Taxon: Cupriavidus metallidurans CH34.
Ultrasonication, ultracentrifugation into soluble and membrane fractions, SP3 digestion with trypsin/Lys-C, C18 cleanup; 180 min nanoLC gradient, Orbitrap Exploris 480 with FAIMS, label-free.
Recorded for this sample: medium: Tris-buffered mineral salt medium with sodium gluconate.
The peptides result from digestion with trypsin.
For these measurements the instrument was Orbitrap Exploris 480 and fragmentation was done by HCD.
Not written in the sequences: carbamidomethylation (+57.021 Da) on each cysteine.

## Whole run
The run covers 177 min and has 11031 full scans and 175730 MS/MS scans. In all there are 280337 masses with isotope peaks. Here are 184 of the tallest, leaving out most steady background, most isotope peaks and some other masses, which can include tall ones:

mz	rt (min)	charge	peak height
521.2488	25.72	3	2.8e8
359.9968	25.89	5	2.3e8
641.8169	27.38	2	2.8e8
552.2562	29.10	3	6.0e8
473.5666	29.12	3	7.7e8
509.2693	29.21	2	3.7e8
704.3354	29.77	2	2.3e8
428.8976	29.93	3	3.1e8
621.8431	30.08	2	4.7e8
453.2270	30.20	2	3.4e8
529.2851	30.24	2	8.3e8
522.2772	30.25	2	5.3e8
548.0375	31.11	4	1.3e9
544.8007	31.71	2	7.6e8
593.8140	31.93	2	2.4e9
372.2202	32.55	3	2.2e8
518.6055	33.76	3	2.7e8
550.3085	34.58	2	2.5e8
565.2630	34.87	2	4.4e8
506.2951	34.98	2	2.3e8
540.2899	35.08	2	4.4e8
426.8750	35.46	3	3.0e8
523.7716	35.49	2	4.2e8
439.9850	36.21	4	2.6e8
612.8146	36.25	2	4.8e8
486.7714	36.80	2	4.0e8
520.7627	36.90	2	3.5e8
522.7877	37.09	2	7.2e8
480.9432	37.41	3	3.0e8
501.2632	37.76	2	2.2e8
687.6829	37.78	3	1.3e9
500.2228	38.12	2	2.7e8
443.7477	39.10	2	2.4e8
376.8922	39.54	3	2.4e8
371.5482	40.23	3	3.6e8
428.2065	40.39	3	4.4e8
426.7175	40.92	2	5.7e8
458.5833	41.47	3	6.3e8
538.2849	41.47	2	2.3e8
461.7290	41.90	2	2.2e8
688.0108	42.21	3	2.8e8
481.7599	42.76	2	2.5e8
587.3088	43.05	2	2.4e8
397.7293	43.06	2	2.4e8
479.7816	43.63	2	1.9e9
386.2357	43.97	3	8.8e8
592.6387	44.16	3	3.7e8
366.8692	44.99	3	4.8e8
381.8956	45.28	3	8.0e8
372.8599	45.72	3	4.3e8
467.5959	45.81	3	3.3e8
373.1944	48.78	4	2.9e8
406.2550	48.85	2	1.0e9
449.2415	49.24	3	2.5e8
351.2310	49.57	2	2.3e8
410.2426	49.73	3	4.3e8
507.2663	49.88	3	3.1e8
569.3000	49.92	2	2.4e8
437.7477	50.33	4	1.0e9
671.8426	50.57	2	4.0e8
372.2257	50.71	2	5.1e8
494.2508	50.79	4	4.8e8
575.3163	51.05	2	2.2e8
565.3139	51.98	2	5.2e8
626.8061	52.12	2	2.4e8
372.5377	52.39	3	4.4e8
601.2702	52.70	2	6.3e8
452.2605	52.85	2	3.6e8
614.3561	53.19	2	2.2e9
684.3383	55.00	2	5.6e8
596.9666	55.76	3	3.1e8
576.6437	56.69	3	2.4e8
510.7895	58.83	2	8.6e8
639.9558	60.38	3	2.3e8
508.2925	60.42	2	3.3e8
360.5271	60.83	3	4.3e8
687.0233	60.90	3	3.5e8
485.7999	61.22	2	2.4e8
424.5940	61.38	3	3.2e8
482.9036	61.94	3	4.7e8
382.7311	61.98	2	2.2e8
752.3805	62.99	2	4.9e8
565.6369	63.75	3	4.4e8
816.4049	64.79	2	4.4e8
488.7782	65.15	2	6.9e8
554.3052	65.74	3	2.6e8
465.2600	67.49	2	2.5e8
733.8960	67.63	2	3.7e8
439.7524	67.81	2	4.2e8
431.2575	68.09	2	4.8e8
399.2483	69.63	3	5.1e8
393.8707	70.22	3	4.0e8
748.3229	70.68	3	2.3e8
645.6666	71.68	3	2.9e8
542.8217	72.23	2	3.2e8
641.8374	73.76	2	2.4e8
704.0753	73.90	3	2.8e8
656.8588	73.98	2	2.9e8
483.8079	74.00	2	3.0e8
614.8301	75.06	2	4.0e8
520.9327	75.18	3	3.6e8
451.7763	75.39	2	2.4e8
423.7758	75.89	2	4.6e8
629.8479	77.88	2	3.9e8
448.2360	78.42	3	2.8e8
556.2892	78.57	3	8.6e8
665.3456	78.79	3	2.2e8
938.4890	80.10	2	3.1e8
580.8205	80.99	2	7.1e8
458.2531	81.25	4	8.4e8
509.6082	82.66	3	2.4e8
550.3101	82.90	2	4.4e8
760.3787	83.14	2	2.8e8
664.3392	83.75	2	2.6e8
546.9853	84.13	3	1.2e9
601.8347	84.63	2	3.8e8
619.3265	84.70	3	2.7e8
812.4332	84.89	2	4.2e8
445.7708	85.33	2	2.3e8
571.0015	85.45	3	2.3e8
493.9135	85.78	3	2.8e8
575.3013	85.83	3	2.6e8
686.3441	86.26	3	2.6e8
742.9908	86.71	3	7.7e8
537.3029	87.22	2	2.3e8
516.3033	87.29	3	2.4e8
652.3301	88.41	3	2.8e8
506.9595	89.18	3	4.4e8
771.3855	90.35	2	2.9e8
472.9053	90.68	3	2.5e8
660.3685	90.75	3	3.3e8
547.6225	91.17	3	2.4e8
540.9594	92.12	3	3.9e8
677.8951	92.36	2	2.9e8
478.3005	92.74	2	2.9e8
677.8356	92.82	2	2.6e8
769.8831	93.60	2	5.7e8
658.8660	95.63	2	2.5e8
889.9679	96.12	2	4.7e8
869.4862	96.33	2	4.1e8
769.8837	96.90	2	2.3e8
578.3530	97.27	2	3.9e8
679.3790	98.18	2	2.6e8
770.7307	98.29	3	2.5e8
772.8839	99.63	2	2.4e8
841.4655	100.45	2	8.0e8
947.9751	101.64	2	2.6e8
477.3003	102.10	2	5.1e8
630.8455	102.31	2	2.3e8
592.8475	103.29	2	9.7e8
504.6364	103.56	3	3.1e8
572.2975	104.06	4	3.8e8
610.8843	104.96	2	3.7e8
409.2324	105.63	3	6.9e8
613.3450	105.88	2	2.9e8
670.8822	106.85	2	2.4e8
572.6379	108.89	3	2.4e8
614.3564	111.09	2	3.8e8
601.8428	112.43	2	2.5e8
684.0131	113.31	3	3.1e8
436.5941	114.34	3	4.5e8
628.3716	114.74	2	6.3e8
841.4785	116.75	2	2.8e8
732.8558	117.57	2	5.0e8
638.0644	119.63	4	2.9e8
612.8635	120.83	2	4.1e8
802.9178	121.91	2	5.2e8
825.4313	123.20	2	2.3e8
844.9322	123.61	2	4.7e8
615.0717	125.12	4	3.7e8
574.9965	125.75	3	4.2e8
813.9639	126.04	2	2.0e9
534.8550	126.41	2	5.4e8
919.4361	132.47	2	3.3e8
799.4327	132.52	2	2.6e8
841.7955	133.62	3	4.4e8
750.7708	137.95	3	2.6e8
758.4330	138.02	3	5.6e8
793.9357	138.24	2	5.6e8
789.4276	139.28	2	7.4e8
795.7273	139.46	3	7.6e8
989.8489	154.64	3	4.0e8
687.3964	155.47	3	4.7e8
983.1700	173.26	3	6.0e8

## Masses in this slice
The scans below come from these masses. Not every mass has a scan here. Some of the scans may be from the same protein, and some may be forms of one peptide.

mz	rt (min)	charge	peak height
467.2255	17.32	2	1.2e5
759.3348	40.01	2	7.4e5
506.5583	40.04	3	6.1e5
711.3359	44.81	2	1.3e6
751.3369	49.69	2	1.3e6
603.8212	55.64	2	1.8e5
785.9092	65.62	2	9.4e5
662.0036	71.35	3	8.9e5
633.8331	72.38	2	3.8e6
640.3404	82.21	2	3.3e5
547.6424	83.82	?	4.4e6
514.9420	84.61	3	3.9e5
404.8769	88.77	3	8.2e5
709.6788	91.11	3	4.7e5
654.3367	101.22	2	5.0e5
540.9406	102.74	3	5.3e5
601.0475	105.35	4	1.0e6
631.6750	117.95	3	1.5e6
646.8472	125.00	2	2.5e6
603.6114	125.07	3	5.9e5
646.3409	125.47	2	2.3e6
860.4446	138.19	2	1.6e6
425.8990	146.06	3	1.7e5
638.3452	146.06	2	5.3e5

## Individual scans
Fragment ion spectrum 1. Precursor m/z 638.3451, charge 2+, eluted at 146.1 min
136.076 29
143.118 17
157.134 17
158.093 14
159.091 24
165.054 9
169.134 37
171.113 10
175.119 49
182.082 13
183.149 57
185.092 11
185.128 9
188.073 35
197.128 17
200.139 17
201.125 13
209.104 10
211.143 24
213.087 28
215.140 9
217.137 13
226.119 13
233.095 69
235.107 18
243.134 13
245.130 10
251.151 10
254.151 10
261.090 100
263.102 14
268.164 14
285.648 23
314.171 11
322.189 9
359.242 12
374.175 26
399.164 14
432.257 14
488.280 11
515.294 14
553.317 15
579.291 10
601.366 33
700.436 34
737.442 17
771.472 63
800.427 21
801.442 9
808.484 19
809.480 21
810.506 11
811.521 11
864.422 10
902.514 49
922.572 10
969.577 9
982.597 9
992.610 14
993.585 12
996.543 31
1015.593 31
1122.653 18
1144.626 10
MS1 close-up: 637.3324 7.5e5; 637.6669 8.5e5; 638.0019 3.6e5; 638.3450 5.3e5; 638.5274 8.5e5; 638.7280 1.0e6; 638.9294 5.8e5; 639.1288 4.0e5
Candidate peptides:
1. MELMAVIEALR, probability 0.99
Protein: Ribonuclease H (rnhA, Q1LL89)
Marked peaks: 158.09 (y1-NH3), 175.12 (y1), 233.10 (a2), 261.09 (b2), 314.17 (internal IEA), 359.24 (y3), 374.18 (b3), 488.28 (y4), 601.37 (y5), 700.44 (y6), 771.47 (y7), 902.51 (y8), 1015.59 (y9), 1144.63 (y10)

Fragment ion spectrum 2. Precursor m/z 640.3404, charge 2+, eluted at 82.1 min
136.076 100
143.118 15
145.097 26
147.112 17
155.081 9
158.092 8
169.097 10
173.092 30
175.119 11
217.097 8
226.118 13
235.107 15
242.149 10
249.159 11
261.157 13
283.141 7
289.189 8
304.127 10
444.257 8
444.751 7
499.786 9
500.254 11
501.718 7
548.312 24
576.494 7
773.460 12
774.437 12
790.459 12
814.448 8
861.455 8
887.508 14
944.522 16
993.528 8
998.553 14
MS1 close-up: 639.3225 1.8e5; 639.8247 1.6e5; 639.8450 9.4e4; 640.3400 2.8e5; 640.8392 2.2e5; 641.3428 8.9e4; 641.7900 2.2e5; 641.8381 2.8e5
Candidate peptides:
1. TAYGPMSALVAAK, probability 0.90
Protein: Ancillary SecYEG translocon subunit (Rmet_2104, Q1LLJ3)
Marked peaks: 136.08 (immonium Y), 145.10 (a2), 147.11 (y1), 155.08 (b2-H2O), 173.09 (b2), 235.11 (internal AY), 242.15 (internal VAA), 289.19 (y3), 444.26 (y9(2+)), 500.25 (internal PMSAL), 790.46 (y8), 887.51 (y9), 944.52 (y10)

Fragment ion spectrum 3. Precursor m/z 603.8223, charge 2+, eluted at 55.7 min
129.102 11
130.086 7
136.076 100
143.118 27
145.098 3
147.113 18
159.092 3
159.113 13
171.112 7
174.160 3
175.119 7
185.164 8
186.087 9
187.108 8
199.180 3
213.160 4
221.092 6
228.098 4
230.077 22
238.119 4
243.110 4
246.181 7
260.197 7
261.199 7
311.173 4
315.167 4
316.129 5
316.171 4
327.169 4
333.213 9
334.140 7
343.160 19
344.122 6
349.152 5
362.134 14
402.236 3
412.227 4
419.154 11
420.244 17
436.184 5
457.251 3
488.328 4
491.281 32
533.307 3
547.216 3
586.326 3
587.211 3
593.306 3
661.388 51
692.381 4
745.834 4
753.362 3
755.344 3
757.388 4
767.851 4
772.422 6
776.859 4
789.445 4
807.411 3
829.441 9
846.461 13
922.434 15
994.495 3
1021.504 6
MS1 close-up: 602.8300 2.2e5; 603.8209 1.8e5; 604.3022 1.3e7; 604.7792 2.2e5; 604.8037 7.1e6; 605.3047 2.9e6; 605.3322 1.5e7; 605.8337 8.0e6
Candidate peptides: no confident match

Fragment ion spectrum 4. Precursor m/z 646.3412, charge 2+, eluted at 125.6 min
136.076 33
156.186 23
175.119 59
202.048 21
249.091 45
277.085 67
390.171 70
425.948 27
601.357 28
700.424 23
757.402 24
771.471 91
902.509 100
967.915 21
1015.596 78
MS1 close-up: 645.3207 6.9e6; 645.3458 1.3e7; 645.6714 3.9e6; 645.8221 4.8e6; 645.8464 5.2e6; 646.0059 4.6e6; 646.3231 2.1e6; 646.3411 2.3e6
Against scan 1, the neutral mass is about 15.99 Da heavier. The peaks in common include that scan's y1, y5, y6, y7, y8 and y9. Moved by the same mass: that scan's b2 to 277.09, b3 to 390.17.
Candidate peptides:
1. M[Oxidation]ELMAVIEALR, probability 0.99
Protein: Ribonuclease H (rnhA, Q1LL89)
Marked peaks: 175.12 (y1), 249.09 (a2), 277.09 (b2), 390.17 (b3), 601.36 (y5), 700.42 (y6), 771.47 (y7), 902.51 (y8), 1015.60 (y9)

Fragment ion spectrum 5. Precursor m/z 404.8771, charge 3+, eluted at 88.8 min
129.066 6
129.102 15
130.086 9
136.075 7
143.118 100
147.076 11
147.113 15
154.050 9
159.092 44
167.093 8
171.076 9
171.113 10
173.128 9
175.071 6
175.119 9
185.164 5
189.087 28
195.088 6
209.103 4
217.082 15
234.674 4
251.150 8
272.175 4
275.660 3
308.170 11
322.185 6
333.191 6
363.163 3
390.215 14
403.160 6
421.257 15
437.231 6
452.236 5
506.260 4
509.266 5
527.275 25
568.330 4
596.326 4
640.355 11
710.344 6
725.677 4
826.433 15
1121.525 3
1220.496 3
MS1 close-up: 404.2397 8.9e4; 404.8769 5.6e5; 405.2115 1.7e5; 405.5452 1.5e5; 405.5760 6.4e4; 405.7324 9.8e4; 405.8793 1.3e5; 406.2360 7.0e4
Candidate peptides:
1. GISEWIHGWK, probability 0.99
Protein: Ribonuclease H (rnhA, Q1LL89)
Marked peaks: 129.10 (y1-H2O), 130.09 (y1-NH3), 143.12 (a2), 147.11 (y1), 159.09 (immonium W), 167.09 (internal HG-CO), 171.11 (b2), 189.09 (internal SE-CO), 195.09 (internal HG), 217.08 (internal SE), 251.15 (internal IH), 308.17 (internal IHG), 333.19 (y2), 390.22 (y3), 403.16 (internal SEW), 437.23 (internal WIH), 509.27 (y4-H2O), 527.28 (y4), 640.36 (y5), 826.43 (y6)

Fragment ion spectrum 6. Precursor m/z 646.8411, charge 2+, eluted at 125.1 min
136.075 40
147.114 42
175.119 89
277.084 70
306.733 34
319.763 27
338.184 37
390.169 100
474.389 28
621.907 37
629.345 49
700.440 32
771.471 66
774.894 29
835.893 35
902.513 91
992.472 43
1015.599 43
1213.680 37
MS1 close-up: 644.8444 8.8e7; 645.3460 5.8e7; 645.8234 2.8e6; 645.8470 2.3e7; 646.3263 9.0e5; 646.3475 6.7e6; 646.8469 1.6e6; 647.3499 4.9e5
Candidate peptides:
1. M[Oxidation]ELMAVIEALR as its M+1 isotope, probability 0.99
Protein: Ribonuclease H (rnhA, Q1LL89)
Marked peaks: 175.12 (y1), 277.08 (b2), 390.17 (b3), 700.44 (y6), 771.47 (y7), 902.51 (y8), 1015.60 (y9)

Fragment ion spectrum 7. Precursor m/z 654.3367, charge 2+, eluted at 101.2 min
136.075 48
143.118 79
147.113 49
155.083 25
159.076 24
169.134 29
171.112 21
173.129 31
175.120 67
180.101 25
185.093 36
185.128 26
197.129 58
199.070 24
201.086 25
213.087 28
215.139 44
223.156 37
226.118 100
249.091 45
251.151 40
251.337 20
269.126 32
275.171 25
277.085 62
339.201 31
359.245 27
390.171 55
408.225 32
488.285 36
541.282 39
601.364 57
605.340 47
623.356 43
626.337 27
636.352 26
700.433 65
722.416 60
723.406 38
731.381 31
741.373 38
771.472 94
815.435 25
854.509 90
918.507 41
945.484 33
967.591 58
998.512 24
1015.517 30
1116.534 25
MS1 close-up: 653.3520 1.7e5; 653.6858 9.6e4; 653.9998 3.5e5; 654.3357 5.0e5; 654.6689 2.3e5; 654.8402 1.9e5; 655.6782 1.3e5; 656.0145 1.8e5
Against scan 4, the neutral mass is about 15.99 Da heavier. Recurring here: scan 4's b2, b3, y1, y5, y6 and y7. Moved by the same mass: that scan's y8 to 918.51.
Candidate peptides:
1. M[Oxidation]ELM[Oxidation]AVIEALR, probability 0.99
Protein: Ribonuclease H (rnhA, Q1LL89)
Marked peaks: 175.12 (y1), 213.09 (b2-CH4SO), 249.09 (a2), 277.09 (b2), 359.25 (y3), 390.17 (b3), 488.29 (y4), 601.36 (y5), 700.43 (y6), 771.47 (y7), 854.51 (y8-CH4SO), 918.51 (y8), 967.59 (y9-CH4SO)

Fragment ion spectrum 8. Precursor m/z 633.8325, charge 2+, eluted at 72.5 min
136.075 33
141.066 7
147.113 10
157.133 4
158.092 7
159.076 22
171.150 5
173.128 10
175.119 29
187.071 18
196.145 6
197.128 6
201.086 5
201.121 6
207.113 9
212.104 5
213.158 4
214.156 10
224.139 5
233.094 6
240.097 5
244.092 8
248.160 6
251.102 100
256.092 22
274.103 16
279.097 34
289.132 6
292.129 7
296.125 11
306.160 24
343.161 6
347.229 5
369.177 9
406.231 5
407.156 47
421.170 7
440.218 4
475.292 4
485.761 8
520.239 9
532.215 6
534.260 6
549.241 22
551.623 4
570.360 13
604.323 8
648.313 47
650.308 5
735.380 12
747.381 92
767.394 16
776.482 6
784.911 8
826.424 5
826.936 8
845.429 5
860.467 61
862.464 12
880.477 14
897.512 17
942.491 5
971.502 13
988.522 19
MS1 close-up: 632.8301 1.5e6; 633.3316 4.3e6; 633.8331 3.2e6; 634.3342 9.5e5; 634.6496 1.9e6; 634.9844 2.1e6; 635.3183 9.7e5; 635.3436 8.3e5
Candidate peptides:
1. DASLLYEQVTK, probability 0.99
Protein: Ancillary SecYEG translocon subunit (Rmet_2104, Q1LLJ3)
Marked peaks: 136.08 (immonium Y), 147.11 (y1), 159.08 (a2), 187.07 (b2), 248.16 (y2), 256.09 (b3-H2O), 274.10 (b3), 347.23 (y3), 369.18 (b4-H2O), 421.17 (internal YEQ), 475.29 (y4), 520.24 (internal YEQV), 767.39 (y6), 862.46 (y7-H2O), 880.48 (y7)

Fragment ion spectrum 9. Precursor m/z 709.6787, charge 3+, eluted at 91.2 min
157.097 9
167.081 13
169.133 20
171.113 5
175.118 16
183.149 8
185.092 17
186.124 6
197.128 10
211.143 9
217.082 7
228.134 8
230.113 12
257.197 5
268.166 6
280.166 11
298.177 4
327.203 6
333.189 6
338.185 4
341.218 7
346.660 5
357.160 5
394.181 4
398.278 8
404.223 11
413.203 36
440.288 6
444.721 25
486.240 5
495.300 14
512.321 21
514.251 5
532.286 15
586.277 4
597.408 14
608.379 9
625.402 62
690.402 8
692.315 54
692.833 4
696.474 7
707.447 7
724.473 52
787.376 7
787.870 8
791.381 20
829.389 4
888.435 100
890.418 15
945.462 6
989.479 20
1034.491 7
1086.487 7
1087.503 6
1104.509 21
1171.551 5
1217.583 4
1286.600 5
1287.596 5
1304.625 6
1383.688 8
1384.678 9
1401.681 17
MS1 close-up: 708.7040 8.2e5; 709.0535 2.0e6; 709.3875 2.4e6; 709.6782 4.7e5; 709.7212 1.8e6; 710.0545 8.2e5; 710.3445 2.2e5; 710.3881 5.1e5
Candidate peptides:
1. TQLQWAIDHGGDDYAPLAR, probability 0.90
Protein: Ancillary SecYEG translocon subunit (Rmet_2104, Q1LLJ3)
Marked peaks: 175.12 (y1), 230.11 (b2), 586.28 (y11(2+)), 690.40 (y6), 1034.49 (y10), 1171.55 (y11), 1286.60 (y12), 1287.60 (y12 M+1), 1304.63 (b12-H2O)

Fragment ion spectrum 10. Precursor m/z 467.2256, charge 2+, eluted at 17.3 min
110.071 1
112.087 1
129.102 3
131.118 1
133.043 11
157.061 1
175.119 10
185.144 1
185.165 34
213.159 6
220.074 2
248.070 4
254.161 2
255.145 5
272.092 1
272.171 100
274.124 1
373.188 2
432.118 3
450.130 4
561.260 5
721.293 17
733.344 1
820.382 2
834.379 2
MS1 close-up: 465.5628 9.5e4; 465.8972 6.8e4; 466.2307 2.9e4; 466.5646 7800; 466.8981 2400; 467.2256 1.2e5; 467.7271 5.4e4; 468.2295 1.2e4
Candidate peptides:
1. VICSSDPR, probability 0.99
Protein: Large ribosomal subunit protein bL36 (rpmJ, Q1LI59)
Marked peaks: 112.09 (immonium R-NH3), 133.04 (immonium C(cam)), 175.12 (y1), 185.17 (a2), 213.16 (b2), 220.07 (internal CS-CO), 248.07 (internal CS), 254.16 (y2-H2O), 255.15 (y2-NH3), 272.17 (y2), 274.12 (internal IC), 373.19 (b3), 450.13 (internal CSSD), 561.26 (y5), 721.29 (y6), 834.38 (y7)

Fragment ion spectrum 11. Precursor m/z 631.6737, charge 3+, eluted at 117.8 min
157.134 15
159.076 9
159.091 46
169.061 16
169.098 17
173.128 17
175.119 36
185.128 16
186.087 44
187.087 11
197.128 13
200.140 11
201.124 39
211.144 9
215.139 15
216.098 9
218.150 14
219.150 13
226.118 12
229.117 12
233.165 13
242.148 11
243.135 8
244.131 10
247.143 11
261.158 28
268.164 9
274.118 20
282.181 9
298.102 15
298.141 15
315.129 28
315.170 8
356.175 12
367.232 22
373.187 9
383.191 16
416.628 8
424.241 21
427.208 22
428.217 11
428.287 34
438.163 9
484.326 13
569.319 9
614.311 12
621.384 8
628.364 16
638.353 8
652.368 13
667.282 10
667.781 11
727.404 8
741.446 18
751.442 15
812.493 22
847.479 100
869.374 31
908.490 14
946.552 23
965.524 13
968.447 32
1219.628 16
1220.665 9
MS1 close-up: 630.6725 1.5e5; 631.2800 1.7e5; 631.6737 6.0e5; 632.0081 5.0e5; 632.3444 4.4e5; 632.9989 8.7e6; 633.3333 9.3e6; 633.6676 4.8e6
Candidate peptides:
1. ANELFVSWVPEHPLVR, probability 0.99
Protein: Uncharacterized protein (Rmet_0025, Q1LSG5)
Marked peaks: 159.09 (immonium W), 169.06 (b2-NH3), 175.12 (y1), 186.09 (b2), 298.10 (b3-NH3), 315.13 (b3), 373.19 (internal VSW), 424.24 (y7(2+)), 428.22 (b4), 484.33 (y4), 621.38 (y5), 847.48 (y7), 946.55 (y8)

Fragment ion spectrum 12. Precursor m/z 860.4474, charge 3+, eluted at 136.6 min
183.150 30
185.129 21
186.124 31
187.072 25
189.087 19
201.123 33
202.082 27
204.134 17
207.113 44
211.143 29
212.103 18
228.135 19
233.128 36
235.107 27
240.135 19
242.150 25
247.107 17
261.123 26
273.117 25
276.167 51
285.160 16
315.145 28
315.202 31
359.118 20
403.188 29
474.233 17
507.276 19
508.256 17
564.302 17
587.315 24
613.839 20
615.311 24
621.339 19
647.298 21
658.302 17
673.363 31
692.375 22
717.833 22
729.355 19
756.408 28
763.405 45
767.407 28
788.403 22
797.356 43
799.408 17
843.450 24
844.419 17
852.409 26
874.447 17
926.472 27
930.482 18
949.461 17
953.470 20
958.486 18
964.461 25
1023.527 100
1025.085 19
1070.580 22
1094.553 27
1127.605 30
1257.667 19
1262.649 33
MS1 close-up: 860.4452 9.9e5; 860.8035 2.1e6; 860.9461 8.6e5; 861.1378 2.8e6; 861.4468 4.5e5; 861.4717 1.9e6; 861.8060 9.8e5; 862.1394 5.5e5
Candidate peptides:
1. AYDQGLALLKDEPAAPYAALFADR, probability 0.90
Protein: Ancillary SecYEG translocon subunit (Rmet_2104, Q1LLJ3)
Marked peaks: 207.11 (a2), 235.11 (b2), 240.14 (internal PAA), 242.15 (internal GLA), 273.12 (y2-NH3), 508.26 (y4), 621.34 (y5), 692.38 (y6), 763.41 (y7), 874.45 (y16(2+)), 926.47 (y8), 1023.53 (y9), 1094.55 (y10), 1262.65 (y12)

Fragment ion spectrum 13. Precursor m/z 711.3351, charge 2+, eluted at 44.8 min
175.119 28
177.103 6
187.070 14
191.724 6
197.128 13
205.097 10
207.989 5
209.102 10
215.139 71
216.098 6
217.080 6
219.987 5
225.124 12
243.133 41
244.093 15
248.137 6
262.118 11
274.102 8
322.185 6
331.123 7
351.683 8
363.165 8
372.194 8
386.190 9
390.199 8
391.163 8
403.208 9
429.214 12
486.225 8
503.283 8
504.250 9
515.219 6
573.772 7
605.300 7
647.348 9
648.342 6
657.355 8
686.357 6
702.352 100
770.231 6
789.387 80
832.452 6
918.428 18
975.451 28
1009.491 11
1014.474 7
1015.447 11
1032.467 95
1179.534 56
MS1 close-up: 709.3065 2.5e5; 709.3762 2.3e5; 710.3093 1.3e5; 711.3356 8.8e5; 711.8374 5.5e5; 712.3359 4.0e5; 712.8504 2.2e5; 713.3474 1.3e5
Candidate peptides:
1. ELFGGESPTTNNR, probability 0.99
Protein: Ribonuclease H (rnhA, Q1LL89)
Marked peaks: 175.12 (y1), 177.10 (internal FG-CO), 187.07 (internal GE), 205.10 (internal FG), 215.14 (a2), 216.10 (internal TN), 217.08 (internal ES), 225.12 (b2-H2O), 243.13 (b2), 244.09 (internal GGE), 262.12 (internal FGG), 274.10 (internal GES), 331.12 (internal GGES), 351.68 (y6(2+)), 372.19 (b3-H2O), 386.19 (y7-H2O(2+)), 390.20 (b3), 391.16 (internal FGGE), 403.21 (y3), 429.21 (b4-H2O), 504.25 (b5), 605.30 (y5), 702.35 (y6), 789.39 (y7), 918.43 (b9), 975.45 (y9), 1014.47 (y10-H2O), 1015.45 (y10-NH3), 1032.47 (y10), 1179.53 (y11)

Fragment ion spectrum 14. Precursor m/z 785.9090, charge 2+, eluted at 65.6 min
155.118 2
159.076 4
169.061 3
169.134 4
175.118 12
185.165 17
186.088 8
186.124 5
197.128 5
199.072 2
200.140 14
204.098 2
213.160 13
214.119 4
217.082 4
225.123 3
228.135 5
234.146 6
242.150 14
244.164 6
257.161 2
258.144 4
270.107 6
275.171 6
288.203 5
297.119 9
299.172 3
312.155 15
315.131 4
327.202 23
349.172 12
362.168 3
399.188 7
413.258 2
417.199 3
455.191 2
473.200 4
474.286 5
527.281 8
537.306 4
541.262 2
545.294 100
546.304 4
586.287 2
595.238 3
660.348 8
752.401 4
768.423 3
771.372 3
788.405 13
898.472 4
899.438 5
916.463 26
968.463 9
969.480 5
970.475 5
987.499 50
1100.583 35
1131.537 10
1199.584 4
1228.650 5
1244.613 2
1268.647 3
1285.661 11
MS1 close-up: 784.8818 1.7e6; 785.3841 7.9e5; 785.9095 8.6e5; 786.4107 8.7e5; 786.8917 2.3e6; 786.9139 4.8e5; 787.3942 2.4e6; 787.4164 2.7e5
Candidate peptides:
1. IVNIYTDSQYVQK, probability 0.99
Protein: Ribonuclease H (rnhA, Q1LL89)
Marked peaks: 185.17 (a2), 213.16 (b2), 257.16 (y2-H2O), 258.14 (y2-NH3), 275.17 (y2), 327.20 (b3), 537.31 (y4), 752.40 (y6), 968.46 (y8), 1131.54 (y9), 1244.61 (y10)

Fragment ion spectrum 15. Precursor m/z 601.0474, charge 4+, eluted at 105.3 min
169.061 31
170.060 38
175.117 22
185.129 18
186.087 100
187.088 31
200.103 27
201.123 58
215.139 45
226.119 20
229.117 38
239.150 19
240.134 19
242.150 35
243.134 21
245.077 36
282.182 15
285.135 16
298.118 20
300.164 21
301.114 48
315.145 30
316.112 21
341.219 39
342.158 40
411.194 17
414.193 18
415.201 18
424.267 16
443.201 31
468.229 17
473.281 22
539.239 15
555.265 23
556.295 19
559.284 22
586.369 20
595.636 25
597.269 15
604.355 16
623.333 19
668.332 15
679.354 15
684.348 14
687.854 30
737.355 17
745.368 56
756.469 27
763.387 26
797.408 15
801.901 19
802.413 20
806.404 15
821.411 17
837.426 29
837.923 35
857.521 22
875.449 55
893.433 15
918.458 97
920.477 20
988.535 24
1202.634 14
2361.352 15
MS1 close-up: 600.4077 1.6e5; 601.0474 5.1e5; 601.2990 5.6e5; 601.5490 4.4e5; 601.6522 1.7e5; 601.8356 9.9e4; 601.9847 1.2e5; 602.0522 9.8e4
Candidate peptides:
1. NADLWQALDEAQKPHQITWH, probability 0.99
Protein: Ribonuclease H (rnhA, Q1LL89)
Marked peaks: 169.06 (b2-NH3), 186.09 (b2), 301.11 (b3), 342.16 (y2), 414.19 (b4), 415.20 (internal DLW), 443.20 (y3), 556.30 (y4), 623.33 (y10(2+)), 684.35 (y5), 687.85 (y11(2+)), 745.37 (y12(2+)), 763.39 (internal PHQITW), 801.90 (y13(2+)), 821.41 (y6), 837.43 (y14(2+)), 837.92 (y14(2+) M+1), 918.46 (y7)

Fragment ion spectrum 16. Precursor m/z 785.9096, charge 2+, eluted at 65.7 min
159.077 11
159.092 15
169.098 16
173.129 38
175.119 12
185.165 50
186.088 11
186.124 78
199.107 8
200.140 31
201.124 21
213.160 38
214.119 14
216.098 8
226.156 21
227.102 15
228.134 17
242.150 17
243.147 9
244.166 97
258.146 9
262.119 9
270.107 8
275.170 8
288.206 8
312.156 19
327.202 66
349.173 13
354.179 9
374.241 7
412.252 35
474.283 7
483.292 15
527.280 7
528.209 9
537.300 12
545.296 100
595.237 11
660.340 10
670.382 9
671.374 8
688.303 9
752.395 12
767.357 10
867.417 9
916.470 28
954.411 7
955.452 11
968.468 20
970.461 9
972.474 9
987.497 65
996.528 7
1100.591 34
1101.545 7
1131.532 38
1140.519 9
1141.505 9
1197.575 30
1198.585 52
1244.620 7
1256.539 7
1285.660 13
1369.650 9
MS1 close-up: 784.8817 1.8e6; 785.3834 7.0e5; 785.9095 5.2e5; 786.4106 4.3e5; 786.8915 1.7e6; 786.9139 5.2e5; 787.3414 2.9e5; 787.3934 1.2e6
The same precursor as scan 14 and at about the same time. The peaks in common include scan 14's b2, b3, y2, y4, y6, y8, y9 and y10.
Candidate peptides:
1. IVNIYTDSQYVQK, probability 0.99
Protein: Ribonuclease H (rnhA, Q1LL89)
Marked peaks: 185.17 (a2), 213.16 (b2), 258.15 (y2-NH3), 275.17 (y2), 327.20 (b3), 374.24 (y3), 537.30 (y4), 752.40 (y6), 867.42 (y7), 968.47 (y8), 1131.53 (y9), 1197.58 (b10), 1244.62 (y10)

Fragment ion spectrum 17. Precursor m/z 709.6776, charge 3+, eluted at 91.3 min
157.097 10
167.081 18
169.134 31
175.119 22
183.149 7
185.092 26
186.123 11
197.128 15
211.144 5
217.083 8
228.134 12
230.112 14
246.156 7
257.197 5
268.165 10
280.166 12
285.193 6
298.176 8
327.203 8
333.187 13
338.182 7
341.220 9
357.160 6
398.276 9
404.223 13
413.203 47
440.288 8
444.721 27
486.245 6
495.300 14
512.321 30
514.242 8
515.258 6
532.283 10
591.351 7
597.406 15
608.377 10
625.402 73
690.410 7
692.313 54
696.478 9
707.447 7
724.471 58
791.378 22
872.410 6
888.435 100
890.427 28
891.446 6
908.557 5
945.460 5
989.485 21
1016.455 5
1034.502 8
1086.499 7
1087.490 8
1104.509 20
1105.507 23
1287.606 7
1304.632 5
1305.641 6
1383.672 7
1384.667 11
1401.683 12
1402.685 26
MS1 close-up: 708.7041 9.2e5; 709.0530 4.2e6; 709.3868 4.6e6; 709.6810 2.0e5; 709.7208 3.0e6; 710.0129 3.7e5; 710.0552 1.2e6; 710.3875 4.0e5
The same precursor as scan 9 and at about the same time. Shared peaks include scan 9's b2, y1 and y10.
Candidate peptides:
1. TQLQWAIDHGGDDYAPLAR, probability 0.60
Protein: Ancillary SecYEG translocon subunit (Rmet_2104, Q1LLJ3), if the peptide is right
Marked peaks: 175.12 (y1), 230.11 (b2), 246.16 (y2), 1034.50 (y10)

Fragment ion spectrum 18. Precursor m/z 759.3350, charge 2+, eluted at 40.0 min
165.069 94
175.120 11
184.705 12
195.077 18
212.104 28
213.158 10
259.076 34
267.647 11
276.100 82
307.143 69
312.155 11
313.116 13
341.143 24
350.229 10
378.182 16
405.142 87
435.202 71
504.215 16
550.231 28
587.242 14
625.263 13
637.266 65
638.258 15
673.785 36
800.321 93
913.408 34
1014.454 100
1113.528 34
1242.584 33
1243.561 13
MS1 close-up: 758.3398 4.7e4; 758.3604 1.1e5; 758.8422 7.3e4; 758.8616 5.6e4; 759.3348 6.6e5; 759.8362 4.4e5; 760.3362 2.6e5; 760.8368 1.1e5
Candidate peptides:
1. M[Oxidation]QEVTIYSDGACK, probability 0.99
Protein: Ribonuclease H (rnhA, Q1LL89)
Marked peaks: 212.10 (b2-CH4SO), 259.08 (b2-NH3), 276.10 (b2), 307.14 (y2), 341.14 (b3-CH4SO), 378.18 (y3), 405.14 (b3), 435.20 (y4), 504.22 (b4), 550.23 (y5), 587.24 (b5-H2O), 637.27 (y6), 800.32 (y7), 913.41 (y8), 1014.45 (y9), 1113.53 (y10), 1242.58 (y11)

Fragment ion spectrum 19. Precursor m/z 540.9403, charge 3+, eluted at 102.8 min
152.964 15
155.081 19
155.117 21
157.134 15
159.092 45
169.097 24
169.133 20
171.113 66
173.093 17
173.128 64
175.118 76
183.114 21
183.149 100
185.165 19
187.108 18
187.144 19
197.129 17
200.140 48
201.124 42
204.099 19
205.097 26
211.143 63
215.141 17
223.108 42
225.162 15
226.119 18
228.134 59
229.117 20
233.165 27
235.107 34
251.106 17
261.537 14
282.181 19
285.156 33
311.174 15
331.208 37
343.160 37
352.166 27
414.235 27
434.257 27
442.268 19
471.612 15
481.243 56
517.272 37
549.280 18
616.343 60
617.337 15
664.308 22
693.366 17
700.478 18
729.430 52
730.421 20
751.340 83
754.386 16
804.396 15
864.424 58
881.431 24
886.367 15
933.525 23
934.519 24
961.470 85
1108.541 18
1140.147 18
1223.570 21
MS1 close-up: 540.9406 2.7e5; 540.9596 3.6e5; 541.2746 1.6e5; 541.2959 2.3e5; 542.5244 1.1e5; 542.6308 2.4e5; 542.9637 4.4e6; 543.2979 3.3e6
Candidate peptides: unassigned

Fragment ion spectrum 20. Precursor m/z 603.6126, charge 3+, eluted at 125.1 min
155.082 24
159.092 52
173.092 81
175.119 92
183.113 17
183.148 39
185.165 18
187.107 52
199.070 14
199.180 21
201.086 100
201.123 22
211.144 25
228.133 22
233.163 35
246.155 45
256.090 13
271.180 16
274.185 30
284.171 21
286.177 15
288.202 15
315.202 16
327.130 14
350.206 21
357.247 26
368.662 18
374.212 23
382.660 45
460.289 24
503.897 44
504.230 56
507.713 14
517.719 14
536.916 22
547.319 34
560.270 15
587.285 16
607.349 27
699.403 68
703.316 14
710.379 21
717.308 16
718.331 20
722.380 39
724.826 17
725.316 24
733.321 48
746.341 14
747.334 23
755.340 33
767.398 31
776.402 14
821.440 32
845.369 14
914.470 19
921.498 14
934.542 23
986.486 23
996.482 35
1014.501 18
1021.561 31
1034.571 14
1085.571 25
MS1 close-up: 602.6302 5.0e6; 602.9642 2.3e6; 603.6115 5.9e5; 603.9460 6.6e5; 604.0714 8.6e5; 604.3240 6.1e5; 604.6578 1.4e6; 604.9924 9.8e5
Candidate peptides: not identified

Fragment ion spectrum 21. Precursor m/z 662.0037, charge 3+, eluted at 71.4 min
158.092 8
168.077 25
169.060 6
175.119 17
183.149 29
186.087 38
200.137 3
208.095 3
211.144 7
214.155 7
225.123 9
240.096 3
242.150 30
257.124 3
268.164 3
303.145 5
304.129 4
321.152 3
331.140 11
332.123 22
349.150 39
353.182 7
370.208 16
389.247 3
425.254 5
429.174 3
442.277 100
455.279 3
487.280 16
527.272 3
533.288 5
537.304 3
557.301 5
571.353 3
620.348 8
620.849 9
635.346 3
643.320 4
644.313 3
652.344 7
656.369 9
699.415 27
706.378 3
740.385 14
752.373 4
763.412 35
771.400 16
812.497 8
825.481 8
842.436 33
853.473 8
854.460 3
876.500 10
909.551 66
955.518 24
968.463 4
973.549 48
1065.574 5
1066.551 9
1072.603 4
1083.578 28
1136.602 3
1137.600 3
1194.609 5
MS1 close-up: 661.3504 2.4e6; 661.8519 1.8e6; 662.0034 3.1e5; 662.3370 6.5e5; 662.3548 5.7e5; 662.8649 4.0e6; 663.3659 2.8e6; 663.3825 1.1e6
Compared with scan 16, this peptide measures about 413.18 Da heavier. The peaks in common include that scan's y4 and y8. Moved by the same mass: scan 16's b3 to 740.39 (b6 here).
Candidate peptides:
1. RPCIVNIYTDSQYVQK, probability 0.90
Protein: Ribonuclease H (rnhA, Q1LL89)
Marked peaks: 527.27 (b4), 537.30 (y4), 740.39 (b6), 853.47 (b7), 968.46 (y8)
Further peaks fit a co-eluting peptide: LQQLADVDPGLR/2 at m/z 662.86, with 175.12 (y1), 242.15 (b2), 370.21 (b3), 442.28 (y4), 557.30 (y5), 656.37 (y6), 771.40 (y7), 842.44 (y8), 955.52 (y9), 1083.58 (y10)

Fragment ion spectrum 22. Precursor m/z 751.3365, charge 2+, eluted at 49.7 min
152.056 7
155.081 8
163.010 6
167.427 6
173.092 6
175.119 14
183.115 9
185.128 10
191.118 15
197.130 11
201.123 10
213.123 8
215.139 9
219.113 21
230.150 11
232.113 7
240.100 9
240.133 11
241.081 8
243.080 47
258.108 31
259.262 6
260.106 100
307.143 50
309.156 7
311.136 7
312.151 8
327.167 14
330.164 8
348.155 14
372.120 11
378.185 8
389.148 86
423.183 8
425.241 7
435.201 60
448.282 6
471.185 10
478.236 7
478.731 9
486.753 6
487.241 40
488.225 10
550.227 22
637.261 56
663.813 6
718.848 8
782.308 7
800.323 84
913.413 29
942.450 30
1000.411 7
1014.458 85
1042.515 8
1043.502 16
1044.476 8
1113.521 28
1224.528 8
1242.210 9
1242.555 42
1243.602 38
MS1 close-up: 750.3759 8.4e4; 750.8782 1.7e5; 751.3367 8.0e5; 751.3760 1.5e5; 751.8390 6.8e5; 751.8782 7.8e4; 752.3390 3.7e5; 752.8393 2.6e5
Against scan 18, the neutral mass is about 16.00 Da lighter. Shared peaks include that scan's y3, y4, y5, y6, y7, y8, y9 and y10. Moved by the same mass: that scan's b2 to 260.11, b3 to 389.15, b4 to 488.23.
Candidate peptides:
1. MQEVTIYSDGACK, probability 0.99
Protein: Ribonuclease H (rnhA, Q1LL89)
Marked peaks: 197.13 (internal TI-H2O), 201.12 (internal VT), 215.14 (internal TI), 232.11 (a2), 240.10 (internal QE-H2O), 243.08 (b2-NH3), 258.11 (internal QE), 260.11 (b2), 307.14 (y2), 330.16 (internal EVT), 372.12 (b3-NH3), 378.19 (y3), 389.15 (b3), 435.20 (y4), 471.19 (b4-NH3), 488.23 (b4), 550.23 (y5), 637.26 (y6), 782.31 (y7-H2O), 800.32 (y7), 913.41 (y8), 1014.46 (y9), 1113.52 (y10), 1242.56 (y11)

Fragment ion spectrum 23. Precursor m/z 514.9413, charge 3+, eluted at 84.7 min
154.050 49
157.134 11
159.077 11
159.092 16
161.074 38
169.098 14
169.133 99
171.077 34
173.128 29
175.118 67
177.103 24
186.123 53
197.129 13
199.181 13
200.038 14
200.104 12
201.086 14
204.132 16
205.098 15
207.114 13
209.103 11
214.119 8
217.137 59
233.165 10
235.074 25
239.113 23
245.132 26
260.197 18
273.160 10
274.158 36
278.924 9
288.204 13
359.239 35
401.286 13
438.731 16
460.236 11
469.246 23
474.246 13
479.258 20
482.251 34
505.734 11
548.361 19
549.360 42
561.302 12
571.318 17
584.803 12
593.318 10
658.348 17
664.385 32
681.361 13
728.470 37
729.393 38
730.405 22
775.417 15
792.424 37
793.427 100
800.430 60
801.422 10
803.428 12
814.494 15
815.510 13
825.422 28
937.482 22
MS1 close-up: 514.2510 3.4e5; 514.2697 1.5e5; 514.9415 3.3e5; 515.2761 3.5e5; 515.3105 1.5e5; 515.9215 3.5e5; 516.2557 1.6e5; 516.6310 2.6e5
Candidate peptides:
1. LMLFTHAASPDALR, probability 0.99
Protein: AMP-dependent synthetase and ligase (Rmet_3798, Q1LGQ8)
Marked peaks: 175.12 (y1), 217.14 (a2), 245.13 (b2), 288.20 (y2), 359.24 (y3), 460.24 (y9-H2O(2+)), 469.25 (y9(2+)), 571.32 (y5), 658.35 (y6), 729.39 (y7), 800.43 (y8), 937.48 (y9)

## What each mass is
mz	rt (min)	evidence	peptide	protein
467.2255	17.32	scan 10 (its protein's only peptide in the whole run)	VICSSDPR	rpmJ (rests on one peptide)
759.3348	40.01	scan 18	M[Oxidation]QEVTIYSDGACK	rnhA
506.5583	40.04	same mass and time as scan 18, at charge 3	M[Oxidation]QEVTIYSDGACK	rnhA
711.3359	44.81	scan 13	ELFGGESPTTNNR	rnhA
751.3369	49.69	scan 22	MQEVTIYSDGACK	rnhA
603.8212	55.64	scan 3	unassigned	-
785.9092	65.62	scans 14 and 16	IVNIYTDSQYVQK	rnhA
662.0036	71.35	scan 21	RPCIVNIYTDSQYVQK	rnhA
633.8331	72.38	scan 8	DASLLYEQVTK	Ancillary SecYEG translocon subunit (Q1LLJ3)
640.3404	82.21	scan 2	TAYGPMSALVAAK	Ancillary SecYEG translocon subunit (Q1LLJ3)
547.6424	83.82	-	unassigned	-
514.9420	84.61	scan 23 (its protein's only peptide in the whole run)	LMLFTHAASPDALR	AMP-dependent synthetase and ligase (Q1LGQ8) (rests on one peptide)
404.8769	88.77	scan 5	GISEWIHGWK	rnhA
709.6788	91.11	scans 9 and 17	TQLQWAIDHGGDDYAPLAR	Ancillary SecYEG translocon subunit (Q1LLJ3)
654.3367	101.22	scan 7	M[Oxidation]ELM[Oxidation]AVIEALR	rnhA
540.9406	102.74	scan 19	unassigned	-
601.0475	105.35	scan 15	NADLWQALDEAQKPHQITWH	rnhA
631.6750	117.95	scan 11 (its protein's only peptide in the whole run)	ANELFVSWVPEHPLVR	Uncharacterized protein (Q1LSG5) (rests on one peptide)
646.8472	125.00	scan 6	M[Oxidation]ELMAVIEALR as its M+1 isotope	rnhA
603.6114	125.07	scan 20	unassigned	-
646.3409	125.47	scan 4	M[Oxidation]ELMAVIEALR	rnhA
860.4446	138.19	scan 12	AYDQGLALLKDEPAAPYAALFADR	Ancillary SecYEG translocon subunit (Q1LLJ3)
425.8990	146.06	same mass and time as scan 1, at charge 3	MELMAVIEALR	rnhA
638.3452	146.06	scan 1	MELMAVIEALR	rnhA

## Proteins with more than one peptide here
- Scans 1, 4, 5, 6, 7, 13, 14, 15, 16, 18, 21 and 22: 7 peptides of Ribonuclease H (rnhA, Q1LL89). These scans cover residues 1-13, 33-56, 60-85 and 99-118 of its 145 residues.
- Scans 2, 8, 9 and 12: 4 peptides of Ancillary SecYEG translocon subunit (Rmet_2104, Q1LLJ3). These scans cover residues 52-62, 86-98, 111-129 and 141-164 of its 210 residues. Scan 17 may belong here too.